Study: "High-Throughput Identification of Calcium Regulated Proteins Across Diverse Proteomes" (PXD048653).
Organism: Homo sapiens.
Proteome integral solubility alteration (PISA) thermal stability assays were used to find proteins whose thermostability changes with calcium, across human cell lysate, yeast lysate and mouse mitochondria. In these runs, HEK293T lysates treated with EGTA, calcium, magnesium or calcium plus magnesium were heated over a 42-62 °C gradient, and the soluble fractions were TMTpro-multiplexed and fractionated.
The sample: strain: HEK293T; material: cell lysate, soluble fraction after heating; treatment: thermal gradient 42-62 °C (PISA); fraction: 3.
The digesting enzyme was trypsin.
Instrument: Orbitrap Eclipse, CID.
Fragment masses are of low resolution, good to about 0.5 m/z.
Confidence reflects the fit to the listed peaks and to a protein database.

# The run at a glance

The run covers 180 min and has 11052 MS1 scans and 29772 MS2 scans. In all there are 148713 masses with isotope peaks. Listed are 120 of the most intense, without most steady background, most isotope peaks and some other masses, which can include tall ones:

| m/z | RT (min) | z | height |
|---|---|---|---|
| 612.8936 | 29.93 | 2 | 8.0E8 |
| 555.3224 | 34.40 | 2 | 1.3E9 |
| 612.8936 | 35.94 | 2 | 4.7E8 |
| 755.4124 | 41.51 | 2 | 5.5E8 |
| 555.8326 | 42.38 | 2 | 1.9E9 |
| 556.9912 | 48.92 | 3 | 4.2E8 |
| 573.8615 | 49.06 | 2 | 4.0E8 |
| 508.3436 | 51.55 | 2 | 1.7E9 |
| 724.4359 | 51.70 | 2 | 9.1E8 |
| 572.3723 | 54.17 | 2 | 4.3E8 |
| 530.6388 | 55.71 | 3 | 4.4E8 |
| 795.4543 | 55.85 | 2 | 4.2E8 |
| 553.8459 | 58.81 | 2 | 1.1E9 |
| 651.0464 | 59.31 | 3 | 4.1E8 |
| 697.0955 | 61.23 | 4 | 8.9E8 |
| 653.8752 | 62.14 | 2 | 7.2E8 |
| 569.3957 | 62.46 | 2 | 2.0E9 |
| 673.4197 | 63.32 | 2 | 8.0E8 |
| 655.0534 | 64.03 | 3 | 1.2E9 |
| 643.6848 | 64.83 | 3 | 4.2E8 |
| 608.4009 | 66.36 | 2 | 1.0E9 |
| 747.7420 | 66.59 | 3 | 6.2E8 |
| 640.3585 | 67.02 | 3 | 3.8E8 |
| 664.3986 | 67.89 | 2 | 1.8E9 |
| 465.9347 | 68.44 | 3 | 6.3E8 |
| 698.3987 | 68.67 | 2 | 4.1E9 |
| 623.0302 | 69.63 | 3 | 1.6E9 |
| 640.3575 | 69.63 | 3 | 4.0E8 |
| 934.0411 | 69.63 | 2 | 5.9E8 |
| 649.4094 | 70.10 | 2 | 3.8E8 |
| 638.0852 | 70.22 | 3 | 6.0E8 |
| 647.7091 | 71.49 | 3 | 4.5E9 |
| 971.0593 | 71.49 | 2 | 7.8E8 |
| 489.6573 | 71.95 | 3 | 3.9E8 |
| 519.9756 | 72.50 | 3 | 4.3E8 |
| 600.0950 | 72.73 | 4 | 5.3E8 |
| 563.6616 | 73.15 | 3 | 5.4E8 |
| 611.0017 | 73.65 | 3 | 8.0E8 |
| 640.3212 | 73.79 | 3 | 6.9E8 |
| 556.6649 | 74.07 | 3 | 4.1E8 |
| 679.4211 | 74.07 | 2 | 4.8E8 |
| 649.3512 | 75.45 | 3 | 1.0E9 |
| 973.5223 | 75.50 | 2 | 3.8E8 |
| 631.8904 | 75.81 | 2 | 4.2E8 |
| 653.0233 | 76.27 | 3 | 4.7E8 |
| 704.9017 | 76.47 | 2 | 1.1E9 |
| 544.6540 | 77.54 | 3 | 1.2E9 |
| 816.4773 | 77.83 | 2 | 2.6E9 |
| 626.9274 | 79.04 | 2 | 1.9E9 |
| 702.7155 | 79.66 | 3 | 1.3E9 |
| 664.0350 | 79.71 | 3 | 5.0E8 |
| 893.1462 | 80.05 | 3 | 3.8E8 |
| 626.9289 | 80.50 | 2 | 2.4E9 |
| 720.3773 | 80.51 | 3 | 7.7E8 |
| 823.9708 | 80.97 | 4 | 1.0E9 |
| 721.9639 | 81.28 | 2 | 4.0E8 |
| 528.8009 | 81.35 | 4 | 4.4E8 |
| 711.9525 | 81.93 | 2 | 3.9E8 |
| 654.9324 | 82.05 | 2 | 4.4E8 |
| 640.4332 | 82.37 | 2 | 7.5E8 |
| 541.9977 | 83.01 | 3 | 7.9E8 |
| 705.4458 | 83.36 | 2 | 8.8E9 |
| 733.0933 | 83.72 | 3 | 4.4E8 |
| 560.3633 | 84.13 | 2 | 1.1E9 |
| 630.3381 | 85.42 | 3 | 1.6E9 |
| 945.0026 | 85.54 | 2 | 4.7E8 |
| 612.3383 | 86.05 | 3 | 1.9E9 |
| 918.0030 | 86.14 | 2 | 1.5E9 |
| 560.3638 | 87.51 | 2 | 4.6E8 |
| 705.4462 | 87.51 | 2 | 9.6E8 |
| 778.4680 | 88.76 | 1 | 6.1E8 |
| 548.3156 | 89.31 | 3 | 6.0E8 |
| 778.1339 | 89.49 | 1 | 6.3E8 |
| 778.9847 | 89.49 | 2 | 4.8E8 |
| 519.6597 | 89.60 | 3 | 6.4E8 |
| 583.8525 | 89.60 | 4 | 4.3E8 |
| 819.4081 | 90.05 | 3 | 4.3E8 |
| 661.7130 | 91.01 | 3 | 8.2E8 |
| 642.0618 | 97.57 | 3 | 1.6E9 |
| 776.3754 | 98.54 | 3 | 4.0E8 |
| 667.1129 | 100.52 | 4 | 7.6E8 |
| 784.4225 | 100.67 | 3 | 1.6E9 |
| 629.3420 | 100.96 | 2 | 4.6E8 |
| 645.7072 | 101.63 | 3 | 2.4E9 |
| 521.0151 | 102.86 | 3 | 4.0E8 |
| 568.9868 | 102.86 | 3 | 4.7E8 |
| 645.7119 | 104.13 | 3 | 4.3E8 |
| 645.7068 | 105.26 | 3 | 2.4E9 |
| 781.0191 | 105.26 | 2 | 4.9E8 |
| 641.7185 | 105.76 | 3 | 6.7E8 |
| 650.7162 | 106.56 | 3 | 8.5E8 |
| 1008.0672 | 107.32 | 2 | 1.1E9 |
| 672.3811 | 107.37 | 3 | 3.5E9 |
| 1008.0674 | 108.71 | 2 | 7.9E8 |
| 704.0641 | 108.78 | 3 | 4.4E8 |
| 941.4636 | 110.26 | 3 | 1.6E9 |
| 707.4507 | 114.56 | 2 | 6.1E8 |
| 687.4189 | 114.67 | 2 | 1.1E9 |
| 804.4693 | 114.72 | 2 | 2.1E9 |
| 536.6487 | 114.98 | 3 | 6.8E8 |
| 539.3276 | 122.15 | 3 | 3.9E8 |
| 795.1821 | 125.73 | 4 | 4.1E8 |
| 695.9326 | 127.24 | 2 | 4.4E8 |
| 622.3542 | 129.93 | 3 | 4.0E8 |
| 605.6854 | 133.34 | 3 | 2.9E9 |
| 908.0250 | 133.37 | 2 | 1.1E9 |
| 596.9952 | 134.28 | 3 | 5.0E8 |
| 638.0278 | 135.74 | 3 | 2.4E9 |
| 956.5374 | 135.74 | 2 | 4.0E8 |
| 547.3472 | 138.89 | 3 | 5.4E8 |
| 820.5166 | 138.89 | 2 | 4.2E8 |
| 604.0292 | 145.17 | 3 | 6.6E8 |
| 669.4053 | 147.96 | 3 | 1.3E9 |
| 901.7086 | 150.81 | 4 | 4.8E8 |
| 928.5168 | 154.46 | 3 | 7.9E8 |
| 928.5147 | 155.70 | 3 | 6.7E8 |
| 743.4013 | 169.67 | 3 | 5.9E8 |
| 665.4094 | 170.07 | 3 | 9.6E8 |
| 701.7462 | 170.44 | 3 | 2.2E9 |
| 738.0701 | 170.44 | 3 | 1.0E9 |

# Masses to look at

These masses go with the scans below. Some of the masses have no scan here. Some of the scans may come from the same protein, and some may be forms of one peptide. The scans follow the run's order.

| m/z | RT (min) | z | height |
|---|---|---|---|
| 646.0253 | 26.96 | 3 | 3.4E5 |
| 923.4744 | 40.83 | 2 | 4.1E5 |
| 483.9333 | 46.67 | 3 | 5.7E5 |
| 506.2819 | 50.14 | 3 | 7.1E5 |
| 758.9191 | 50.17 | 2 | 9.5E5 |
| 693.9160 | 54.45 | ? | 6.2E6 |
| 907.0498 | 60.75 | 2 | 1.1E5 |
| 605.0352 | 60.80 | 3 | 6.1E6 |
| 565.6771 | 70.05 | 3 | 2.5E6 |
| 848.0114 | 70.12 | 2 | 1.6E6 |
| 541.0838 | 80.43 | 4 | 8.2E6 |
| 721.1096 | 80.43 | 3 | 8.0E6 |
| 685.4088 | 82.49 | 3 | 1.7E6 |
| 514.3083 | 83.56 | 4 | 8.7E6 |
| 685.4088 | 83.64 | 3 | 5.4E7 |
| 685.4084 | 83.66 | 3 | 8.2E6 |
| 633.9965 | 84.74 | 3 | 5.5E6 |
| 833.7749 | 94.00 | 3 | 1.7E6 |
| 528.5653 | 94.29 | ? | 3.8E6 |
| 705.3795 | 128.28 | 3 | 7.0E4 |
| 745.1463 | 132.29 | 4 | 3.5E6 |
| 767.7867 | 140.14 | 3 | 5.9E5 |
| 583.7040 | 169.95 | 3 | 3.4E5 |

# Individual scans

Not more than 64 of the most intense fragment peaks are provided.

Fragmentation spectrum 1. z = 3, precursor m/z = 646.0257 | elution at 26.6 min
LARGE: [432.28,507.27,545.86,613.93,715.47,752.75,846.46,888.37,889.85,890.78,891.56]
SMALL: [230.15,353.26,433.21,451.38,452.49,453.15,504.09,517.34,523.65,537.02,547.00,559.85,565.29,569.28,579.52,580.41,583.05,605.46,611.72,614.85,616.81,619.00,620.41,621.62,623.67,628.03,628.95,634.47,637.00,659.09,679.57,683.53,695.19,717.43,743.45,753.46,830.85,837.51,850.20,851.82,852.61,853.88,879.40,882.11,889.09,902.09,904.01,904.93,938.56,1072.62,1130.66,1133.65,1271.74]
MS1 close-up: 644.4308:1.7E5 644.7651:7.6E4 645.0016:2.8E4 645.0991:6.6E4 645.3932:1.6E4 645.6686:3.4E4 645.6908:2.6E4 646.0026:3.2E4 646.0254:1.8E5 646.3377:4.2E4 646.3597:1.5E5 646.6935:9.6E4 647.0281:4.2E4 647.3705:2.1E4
Ion assignments: 451.38 y1 +K[+304.2071]; 579.52 y2 +Q; 545.86 y6^2; 659.09 y8^2 +PE; 715.47 y9^2 +I; 507.27 b2 +[+304.2071]-SD; 620.41 b3 +I; 717.43 b4 +P; 846.46 b5 +E; 679.57 b9^2; 743.45 b10^2 +Q; 452.49 y1+i
ID: [+304.2071]-SDIPEPEREQK[+304.2071], very strong, 99%

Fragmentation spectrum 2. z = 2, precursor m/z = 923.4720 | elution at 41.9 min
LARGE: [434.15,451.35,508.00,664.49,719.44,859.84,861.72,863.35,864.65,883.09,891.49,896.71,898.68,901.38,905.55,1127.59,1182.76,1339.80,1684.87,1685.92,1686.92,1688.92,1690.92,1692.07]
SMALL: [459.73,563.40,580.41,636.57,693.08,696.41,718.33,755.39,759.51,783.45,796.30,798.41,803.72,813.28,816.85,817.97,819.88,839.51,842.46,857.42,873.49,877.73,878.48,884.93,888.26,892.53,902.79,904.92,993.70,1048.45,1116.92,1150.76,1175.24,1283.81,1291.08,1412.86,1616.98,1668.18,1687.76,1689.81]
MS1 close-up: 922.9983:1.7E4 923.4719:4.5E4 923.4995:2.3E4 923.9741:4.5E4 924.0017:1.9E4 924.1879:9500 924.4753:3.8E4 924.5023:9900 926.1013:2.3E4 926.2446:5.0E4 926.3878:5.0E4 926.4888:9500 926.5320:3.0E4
Ion assignments: 451.35 y1 +K[+304.2071]; 580.41 y2 +E; 798.41 y3 +W[+31.9898]; 1182.76 y7; 1283.81 y8 +T; 1412.86 y9 +E; 434.15 b1 +[+304.2071]-E; 563.40 b2 +E; 664.49 b3 +T; 1048.45 b7; 636.57 a3
ID: [+304.2071]-EETPGTEW[+31.9898]EK[+304.2071], weak, 40%; else anything else, weak, 60%

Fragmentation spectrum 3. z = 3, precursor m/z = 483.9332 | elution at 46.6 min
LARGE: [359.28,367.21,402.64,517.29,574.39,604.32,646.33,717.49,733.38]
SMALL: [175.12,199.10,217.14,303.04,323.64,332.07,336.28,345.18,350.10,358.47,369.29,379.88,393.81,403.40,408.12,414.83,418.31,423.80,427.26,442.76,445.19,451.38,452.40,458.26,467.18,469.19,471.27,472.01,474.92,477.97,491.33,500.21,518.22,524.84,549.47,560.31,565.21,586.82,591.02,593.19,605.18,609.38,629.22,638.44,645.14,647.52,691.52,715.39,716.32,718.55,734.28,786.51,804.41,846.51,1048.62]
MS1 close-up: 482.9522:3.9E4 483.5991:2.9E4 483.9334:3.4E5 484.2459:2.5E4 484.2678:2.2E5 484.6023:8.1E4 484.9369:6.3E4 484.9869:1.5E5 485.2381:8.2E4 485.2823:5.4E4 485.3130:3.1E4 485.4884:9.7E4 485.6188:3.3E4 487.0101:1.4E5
Ion assignments: 175.12 y1 +R; 517.29 y4 +DVQ; 646.33 y5 +E; 733.38 y6 +S; 367.21 y6^2; 846.51 y7 +I; 423.80 y7^2; 491.33 b2 +[+304.2071]-AD; 604.32 b3 +L; 717.49 b4 +I; 359.28 b4^2; 804.41 b5 +S; 402.64 b5^2; 1048.62 b7 +ED; 524.84 b7^2; 574.39 b8^2 +V; 638.44 b9^2 +Q; 715.39 y6-H2O; 358.47 y6-H2O^2; 471.27 y8-H2O^2; 472.01 y8-NH3^2; 786.51 b5-H2O; 393.81 b5-H2O^2; 458.26 b6-H2O^2; 303.04 y2 or b3^2; 518.22 y4+i; 605.18 b3+i; 647.52 y5+i; 718.55 b4+i; 734.28 y6+i
ID: [+304.2071]-ADLISEDVQR, very strong, 99%

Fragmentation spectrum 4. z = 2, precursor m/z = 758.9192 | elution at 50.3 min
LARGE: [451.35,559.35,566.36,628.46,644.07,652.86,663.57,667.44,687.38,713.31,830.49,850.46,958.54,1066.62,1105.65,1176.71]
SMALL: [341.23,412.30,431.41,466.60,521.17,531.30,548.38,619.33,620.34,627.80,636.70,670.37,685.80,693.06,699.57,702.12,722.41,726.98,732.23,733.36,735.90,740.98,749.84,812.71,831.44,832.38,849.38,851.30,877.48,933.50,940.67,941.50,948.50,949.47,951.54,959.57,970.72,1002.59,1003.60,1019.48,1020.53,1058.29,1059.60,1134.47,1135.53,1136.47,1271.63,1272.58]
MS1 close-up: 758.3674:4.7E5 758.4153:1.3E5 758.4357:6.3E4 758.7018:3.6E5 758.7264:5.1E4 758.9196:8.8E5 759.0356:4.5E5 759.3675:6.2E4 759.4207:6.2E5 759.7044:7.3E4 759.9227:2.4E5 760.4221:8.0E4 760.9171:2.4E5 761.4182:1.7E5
Ion assignments: 451.35 y1 +K[+304.2071]; 566.36 y2 +D; 667.44 y3 +T; 830.49 y4 +Y; 958.54 y5 +Q; 1105.65 y6 +F; 1176.71 y7 +A; 652.86 y8^2 +Q; 341.23 b3 +LVQ; 412.30 b4 +A; 559.35 b5 +F; 687.38 b6 +Q; 850.46 b7 +Y; 951.54 b8 +T; 1066.62 b9 +D; 548.38 y2-H2O; 670.37 b6-NH3; 933.50 b8-H2O; 749.84 prec-H2O^2; 831.44 y4+i; 851.30 b7+i; 959.57 y5+i
ID: LVQAFQYTDK[+304.2071], very strong, 99%

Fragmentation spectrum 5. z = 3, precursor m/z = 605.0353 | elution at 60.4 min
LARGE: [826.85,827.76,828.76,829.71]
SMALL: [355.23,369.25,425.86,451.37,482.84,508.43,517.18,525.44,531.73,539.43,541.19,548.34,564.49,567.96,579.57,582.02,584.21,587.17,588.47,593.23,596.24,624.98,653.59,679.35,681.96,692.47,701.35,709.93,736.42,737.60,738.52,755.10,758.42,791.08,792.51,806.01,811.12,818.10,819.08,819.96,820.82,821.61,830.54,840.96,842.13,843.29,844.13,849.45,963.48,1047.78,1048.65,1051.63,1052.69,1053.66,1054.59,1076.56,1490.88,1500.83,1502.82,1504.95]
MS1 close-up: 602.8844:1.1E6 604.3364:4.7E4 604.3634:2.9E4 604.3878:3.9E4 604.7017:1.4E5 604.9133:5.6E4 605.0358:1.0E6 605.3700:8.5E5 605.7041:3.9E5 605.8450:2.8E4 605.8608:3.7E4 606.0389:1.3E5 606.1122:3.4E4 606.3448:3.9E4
Ion assignments: 508.43 y4; 679.35 y7 +GGG; 736.42 y8 +G; 849.45 y9 +I; 963.48 y10 +N; 1076.56 y11 +L; 567.96 b5^2; 596.24 b6^2 +G; 624.98 b7^2 +G; 653.59 b8^2 +G; 709.93 b9^2 +L; 738.52 b10^2 +G; 819.96 b11^2 +Y; 548.34 y5-NH3
ID: [+304.2071]-K[+304.2071]LNIGGGGLGYR, very strong, 99%

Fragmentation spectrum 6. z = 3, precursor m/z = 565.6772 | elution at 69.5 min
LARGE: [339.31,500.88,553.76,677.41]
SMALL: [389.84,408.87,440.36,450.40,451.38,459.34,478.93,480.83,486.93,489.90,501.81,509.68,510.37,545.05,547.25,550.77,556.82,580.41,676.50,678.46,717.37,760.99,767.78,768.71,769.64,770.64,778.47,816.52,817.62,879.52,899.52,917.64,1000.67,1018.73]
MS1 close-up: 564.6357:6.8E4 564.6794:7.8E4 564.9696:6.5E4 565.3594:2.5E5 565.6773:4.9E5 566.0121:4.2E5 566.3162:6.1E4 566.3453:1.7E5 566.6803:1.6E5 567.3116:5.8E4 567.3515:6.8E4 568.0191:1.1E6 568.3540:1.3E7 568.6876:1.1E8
Ion assignments: 580.41 y2 +EK[+304.2071]; 677.41 y3 +P; 339.31 y3^2; 389.84 y4^2 +T; 879.52 y5 +T; 440.36 y5^2; 717.37 b4; 816.52 b5 +V; 408.87 b5^2; 917.64 b6 +T; 459.34 b6^2; 1018.73 b7 +T; 450.40 b6-H2O^2; 500.88 b7-H2O^2; 678.46 y3+i; 817.62 b5+i
ID: [+304.2071]-ADLIVTTPEK[+304.2071], very strong, 99%

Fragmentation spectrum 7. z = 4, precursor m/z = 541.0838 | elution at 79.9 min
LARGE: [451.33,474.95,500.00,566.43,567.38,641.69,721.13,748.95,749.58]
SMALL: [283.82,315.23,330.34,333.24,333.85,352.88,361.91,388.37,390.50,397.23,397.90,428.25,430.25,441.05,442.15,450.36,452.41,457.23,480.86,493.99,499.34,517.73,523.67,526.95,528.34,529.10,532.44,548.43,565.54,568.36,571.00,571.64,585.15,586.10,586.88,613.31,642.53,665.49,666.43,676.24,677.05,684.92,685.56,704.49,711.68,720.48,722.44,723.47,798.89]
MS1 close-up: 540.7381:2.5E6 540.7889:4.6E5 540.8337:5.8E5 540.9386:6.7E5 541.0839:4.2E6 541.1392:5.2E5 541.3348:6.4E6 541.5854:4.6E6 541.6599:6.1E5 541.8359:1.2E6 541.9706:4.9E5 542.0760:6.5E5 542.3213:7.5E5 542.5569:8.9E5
Ion assignments: 451.33 y1 +K[+304.2071]; 566.43 y2 +D; 665.49 y3 +V; 722.44 y4 +G; 441.05 y6^2 +SA; 585.15 b5^2; 641.69 b6^2 +L; 720.48 b8^2 +SA; 748.95 b9^2 +G; 452.41 y1+i; 567.38 y2+i; 666.43 y3+i; 723.47 y4+i
ID: [+304.2071]-K[+304.2071]GNFILSAGVDK[+304.2071], very strong, 99%

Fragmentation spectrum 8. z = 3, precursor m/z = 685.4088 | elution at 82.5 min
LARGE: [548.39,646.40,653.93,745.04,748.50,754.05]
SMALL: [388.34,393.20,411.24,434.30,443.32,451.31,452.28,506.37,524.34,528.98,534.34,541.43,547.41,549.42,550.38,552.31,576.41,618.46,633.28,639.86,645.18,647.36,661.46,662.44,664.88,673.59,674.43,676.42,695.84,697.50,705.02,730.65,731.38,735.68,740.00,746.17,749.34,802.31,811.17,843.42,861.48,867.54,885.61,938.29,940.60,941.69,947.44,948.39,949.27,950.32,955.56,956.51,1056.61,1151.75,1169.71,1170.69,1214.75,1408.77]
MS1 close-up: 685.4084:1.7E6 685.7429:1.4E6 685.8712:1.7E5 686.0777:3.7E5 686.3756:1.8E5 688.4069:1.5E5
Ion assignments: 451.31 y1 +K[+304.2071]; 548.39 y2 +P; 661.46 y3 +L; 748.50 y4 +S; 885.61 y5 +H; 443.32 y5^2; 1214.75 y8 +DTL; 705.02 y10^2 +PP; 811.17 y12^2 +LV; 547.41 b2 +[+304.2071]-EL; 646.40 b3 +V; 955.56 b6 +PPD; 1056.61 b7 +T; 528.98 b7^2; 1169.71 b8 +L; 653.93 b9^2 +H; 697.50 b10^2 +S; 754.05 b11^2 +L; 576.41 b8-H2O^2; 745.04 b11-H2O^2; 452.28 y1+i; 549.42 y2+i; 662.44 y3+i; 749.34 y4+i; 956.51 b6+i; 1170.69 b8+i
ID: [+304.2071]-ELVPPDTLHSLPK[+304.2071], very strong, 99%

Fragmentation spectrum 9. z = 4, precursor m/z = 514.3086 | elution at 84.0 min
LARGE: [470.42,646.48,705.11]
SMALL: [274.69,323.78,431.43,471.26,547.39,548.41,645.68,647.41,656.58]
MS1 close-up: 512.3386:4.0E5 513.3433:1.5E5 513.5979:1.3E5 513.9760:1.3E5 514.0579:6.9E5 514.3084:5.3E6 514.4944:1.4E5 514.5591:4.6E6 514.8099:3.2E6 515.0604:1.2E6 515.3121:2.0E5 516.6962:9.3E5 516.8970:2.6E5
The same neutral mass as scan 8, at another charge, but 2 min later. Shared peaks include that scan's b2, b3 and y10^2.
Ion assignments: 656.58 y9^2; 705.11 y10^2 +P; 470.42 y10^3; 547.39 b2 +[+304.2071]-EL; 646.48 b3 +V; 323.78 b3^2
ID: [+304.2071]-ELVPPDTLHSLPK[+304.2071], strong, 90%

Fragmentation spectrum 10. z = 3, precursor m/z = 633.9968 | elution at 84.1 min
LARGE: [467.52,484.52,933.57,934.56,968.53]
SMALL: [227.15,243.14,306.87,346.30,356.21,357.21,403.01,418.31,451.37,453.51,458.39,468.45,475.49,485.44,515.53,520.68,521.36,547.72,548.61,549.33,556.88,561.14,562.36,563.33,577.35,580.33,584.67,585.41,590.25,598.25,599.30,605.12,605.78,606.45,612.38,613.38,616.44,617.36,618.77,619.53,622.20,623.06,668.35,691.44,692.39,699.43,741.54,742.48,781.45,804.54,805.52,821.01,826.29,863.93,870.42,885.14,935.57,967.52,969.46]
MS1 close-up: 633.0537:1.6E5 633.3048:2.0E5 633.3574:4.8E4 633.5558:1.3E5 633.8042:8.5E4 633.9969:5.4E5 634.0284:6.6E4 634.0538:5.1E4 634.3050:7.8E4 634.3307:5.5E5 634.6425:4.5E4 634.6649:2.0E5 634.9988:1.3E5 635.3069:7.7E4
Ion assignments: 418.31 y3 +GWR; 612.38 y5 +PP; 306.87 y5^2; 741.54 y6 +E; 967.52 y8 +PE; 484.52 y8^2; 562.36 b3 +[+304.2071]-SGL; 691.44 b4 +E; 804.54 b5 +L; 403.01 b5^2; 933.57 b6 +E; 467.52 b6^2; 563.33 b3+i; 692.39 b4+i; 742.48 y6+i; 805.52 b5+i
ID: [+304.2071]-SGLELEPEEPPGWR, very strong, 99%

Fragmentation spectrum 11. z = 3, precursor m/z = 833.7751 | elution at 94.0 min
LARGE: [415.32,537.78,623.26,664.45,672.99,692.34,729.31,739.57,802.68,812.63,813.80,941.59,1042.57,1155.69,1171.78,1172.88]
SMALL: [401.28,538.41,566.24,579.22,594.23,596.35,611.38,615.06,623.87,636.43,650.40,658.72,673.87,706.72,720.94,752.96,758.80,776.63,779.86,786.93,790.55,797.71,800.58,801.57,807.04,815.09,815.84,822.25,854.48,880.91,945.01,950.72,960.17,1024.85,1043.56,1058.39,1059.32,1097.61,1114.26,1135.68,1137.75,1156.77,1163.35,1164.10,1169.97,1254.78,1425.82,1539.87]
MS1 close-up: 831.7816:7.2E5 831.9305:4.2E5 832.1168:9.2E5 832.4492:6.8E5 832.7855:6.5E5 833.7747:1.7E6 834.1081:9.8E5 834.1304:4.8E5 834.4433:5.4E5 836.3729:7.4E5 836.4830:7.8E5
Ion assignments: 401.28 y3 +LLR; 611.38 y5 +PI; 739.57 y6 +Q; 854.48 y7 +D; 941.59 y8 +S; 1042.57 y9 +T; 1155.69 y10 +I; 1254.78 y11 +V; 1425.82 y13 +GN; 1539.87 y14 +N; 579.22 b2 +[+304.2071]-C[+57.0215]N; 692.34 b3 +L; 415.32 b4^2 +H; 537.78 b6^2 +MN; 566.24 b7^2 +G; 623.26 b8^2 +N; 672.99 b9^2 +V; 729.31 b10^2 +I; 779.86 b11^2 +T; 880.91 b13^2 +SD; 945.01 b14^2 +Q; 1163.35 b18^2; 1097.61 b17-H2O^2; 664.45 a3; 1043.56 y9+i; 1156.77 y10+i
ID: [+304.2071]-C[+57.0215]NLHMNGNVITSDQPILLR, very strong, 99%

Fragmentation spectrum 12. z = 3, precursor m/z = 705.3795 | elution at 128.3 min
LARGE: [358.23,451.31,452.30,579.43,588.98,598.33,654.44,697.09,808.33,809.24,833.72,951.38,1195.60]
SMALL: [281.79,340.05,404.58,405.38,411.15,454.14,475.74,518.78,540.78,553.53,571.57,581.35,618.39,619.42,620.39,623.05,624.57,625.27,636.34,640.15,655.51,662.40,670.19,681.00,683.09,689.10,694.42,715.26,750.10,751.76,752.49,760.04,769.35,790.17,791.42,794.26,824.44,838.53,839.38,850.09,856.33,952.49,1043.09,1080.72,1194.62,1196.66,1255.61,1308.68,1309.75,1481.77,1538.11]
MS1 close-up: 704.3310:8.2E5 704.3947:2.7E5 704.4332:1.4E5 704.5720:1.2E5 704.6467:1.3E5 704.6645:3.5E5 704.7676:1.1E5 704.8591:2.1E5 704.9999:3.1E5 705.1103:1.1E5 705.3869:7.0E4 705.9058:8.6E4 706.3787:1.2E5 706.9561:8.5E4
Ion assignments: none made
ID: not identified

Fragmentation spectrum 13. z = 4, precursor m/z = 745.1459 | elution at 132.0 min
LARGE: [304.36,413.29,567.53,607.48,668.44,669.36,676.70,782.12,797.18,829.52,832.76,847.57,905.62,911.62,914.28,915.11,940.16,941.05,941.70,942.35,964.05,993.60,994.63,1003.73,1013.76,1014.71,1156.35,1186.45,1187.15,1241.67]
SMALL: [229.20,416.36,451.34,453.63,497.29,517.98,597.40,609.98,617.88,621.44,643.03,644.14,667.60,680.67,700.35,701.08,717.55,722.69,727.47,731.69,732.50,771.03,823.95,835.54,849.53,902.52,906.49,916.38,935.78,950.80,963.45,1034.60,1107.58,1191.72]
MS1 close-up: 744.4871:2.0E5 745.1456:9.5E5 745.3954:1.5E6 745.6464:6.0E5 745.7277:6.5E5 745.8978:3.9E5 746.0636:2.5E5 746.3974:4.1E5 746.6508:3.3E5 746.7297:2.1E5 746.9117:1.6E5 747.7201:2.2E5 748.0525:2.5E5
Ion assignments: 607.48 y2 +K[+304.2071]R; 304.36 y2^2; 731.69 y9^2; 797.18 y10^2 +M; 832.76 y11^2 +A; 914.28 y12^2 +Y; 609.98 y12^3; 963.45 y13^2 +V; 643.03 y13^3; 1013.76 y14^2 +T; 676.70 y14^3; 1107.58 y15^2 +W; 771.03 y16^3 +P; 597.40 b2 +[+304.2071]-YE; 668.44 b3 +A; 1186.45 b17^2; 1034.60 b6-H2O; 669.36 b3+i
ID: [+304.2071]-YEAPWTVYAMNWSVRPDK[+304.2071]R, very strong, 99%

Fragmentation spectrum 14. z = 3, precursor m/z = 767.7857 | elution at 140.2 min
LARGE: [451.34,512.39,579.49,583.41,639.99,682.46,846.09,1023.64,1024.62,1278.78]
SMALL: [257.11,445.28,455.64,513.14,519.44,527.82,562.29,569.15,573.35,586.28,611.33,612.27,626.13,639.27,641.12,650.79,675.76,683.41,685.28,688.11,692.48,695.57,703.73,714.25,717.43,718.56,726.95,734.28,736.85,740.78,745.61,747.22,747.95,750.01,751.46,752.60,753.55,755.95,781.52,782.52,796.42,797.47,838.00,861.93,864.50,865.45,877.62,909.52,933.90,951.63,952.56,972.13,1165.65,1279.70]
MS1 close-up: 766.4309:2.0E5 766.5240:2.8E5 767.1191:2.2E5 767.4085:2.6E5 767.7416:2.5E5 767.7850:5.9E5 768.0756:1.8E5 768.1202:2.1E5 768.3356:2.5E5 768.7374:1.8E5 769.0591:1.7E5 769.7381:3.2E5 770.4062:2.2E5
Ion assignments: 451.34 y1 +K[+304.2071]; 579.49 y2 +Q; 692.48 y3 +L; 1023.64 y6 +PSF; 512.39 y6^2; 569.15 y7^2 +I; 682.46 b3 +[+304.2071]-YTI; 781.52 b4 +V; 909.52 b5 +Q; 519.44 b6^2 +Q; 1165.65 b7 +Q; 583.41 b7^2; 1278.78 b8 +I; 639.99 b8^2; 861.93 b12^2; 562.29 y2-NH3; 688.11 y9-H2O^2; 796.42 b11-H2O^2; 683.41 b3+i; 782.52 b4+i; 1024.62 y6+i; 1279.70 b8+i
ID: [+304.2071]-YTIVQQQIPSFLQK[+304.2071], very strong, 99%

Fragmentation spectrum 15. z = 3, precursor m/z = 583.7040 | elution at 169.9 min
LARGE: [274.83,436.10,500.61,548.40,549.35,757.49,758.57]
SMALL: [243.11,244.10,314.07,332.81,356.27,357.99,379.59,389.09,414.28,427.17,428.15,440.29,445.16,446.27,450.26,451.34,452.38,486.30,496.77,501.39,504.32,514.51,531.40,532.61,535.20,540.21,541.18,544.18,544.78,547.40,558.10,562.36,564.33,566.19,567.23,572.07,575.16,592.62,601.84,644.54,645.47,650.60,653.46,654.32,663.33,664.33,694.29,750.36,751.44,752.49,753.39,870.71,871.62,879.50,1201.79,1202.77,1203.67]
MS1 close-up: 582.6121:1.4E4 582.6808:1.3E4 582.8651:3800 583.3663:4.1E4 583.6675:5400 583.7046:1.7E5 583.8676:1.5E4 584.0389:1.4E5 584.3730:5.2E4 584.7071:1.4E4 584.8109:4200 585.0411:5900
Ion assignments: 451.34 y1 +K[+304.2071]; 548.40 y2 +P; 274.83 y2^2; 663.33 y3 +D; 750.36 y4 +S; 879.50 y5 +E; 440.29 y5^2; 496.77 y6^2 +L; 644.54 b3 +[+304.2071]-LLL; 757.49 b4 +L; 379.59 b4^2; 870.71 b5 +L; 436.10 b5^2; 500.61 b6^2 +E; 544.18 b7^2 +S; 1201.79 b8 +D; 452.38 y1+i; 549.35 y2+i; 645.47 b3+i; 751.44 y4+i
ID: [+304.2071]-LLLLLESDPK[+304.2071], very strong, 99%

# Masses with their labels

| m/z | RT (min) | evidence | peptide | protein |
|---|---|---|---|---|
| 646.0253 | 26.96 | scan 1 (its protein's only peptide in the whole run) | [+304.2071]-SDIPEPEREQK[+304.2071] | THOC2 (rests on one peptide) |
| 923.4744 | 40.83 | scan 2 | [+304.2071]-EETPGTEW[+31.9898]EK[+304.2071] (only a guess) | CLTB, if the peptide is right |
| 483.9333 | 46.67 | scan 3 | [+304.2071]-ADLISEDVQR | ARHGEF1 |
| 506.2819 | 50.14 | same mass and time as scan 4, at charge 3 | LVQAFQYTDK[+304.2071] | PRDX4 |
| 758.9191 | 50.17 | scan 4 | LVQAFQYTDK[+304.2071] | PRDX4 |
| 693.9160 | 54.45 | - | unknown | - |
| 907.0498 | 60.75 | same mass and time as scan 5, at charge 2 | [+304.2071]-K[+304.2071]LNIGGGGLGYR | DDX42 |
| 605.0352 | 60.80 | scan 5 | [+304.2071]-K[+304.2071]LNIGGGGLGYR | DDX42 |
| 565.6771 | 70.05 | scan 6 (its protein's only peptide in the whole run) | [+304.2071]-ADLIVTTPEK[+304.2071] | ASCC3 (rests on one peptide) |
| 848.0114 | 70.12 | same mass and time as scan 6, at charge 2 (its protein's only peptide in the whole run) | [+304.2071]-ADLIVTTPEK[+304.2071] | ASCC3 (rests on one peptide) |
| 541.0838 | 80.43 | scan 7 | [+304.2071]-K[+304.2071]GNFILSAGVDK[+304.2071] | TBL1XR1 |
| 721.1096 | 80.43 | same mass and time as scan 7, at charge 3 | [+304.2071]-K[+304.2071]GNFILSAGVDK[+304.2071] | TBL1XR1 |
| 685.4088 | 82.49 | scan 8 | [+304.2071]-ELVPPDTLHSLPK[+304.2071] | ARHGEF1 |
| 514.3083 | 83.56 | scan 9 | [+304.2071]-ELVPPDTLHSLPK[+304.2071] | ARHGEF1 |
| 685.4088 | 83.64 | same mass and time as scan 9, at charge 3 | [+304.2071]-ELVPPDTLHSLPK[+304.2071] | ARHGEF1 |
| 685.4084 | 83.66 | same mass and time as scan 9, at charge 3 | [+304.2071]-ELVPPDTLHSLPK[+304.2071] | ARHGEF1 |
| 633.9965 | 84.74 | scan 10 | [+304.2071]-SGLELEPEEPPGWR | ARHGEF1 |
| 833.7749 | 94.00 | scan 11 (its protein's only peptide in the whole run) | [+304.2071]-C[+57.0215]NLHMNGNVITSDQPILLR | POLDIP3 (rests on one peptide) |
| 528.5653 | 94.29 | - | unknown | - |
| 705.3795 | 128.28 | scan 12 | unknown | - |
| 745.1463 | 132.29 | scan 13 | [+304.2071]-YEAPWTVYAMNWSVRPDK[+304.2071]R | DCAF7 |
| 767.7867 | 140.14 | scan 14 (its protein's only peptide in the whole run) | [+304.2071]-YTIVQQQIPSFLQK[+304.2071] | TUBGCP2 (rests on one peptide) |
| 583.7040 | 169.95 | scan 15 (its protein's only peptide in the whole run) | [+304.2071]-LLLLLESDPK[+304.2071] | STIL (rests on one peptide) |

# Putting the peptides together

- Scans 3, 8, 9 and 10: 3 peptides of Rho guanine nucleotide exchange factor 1 (ARHGEF1, Q92888). These scans cover residues 127-136 and 386-412 of its 912 residues.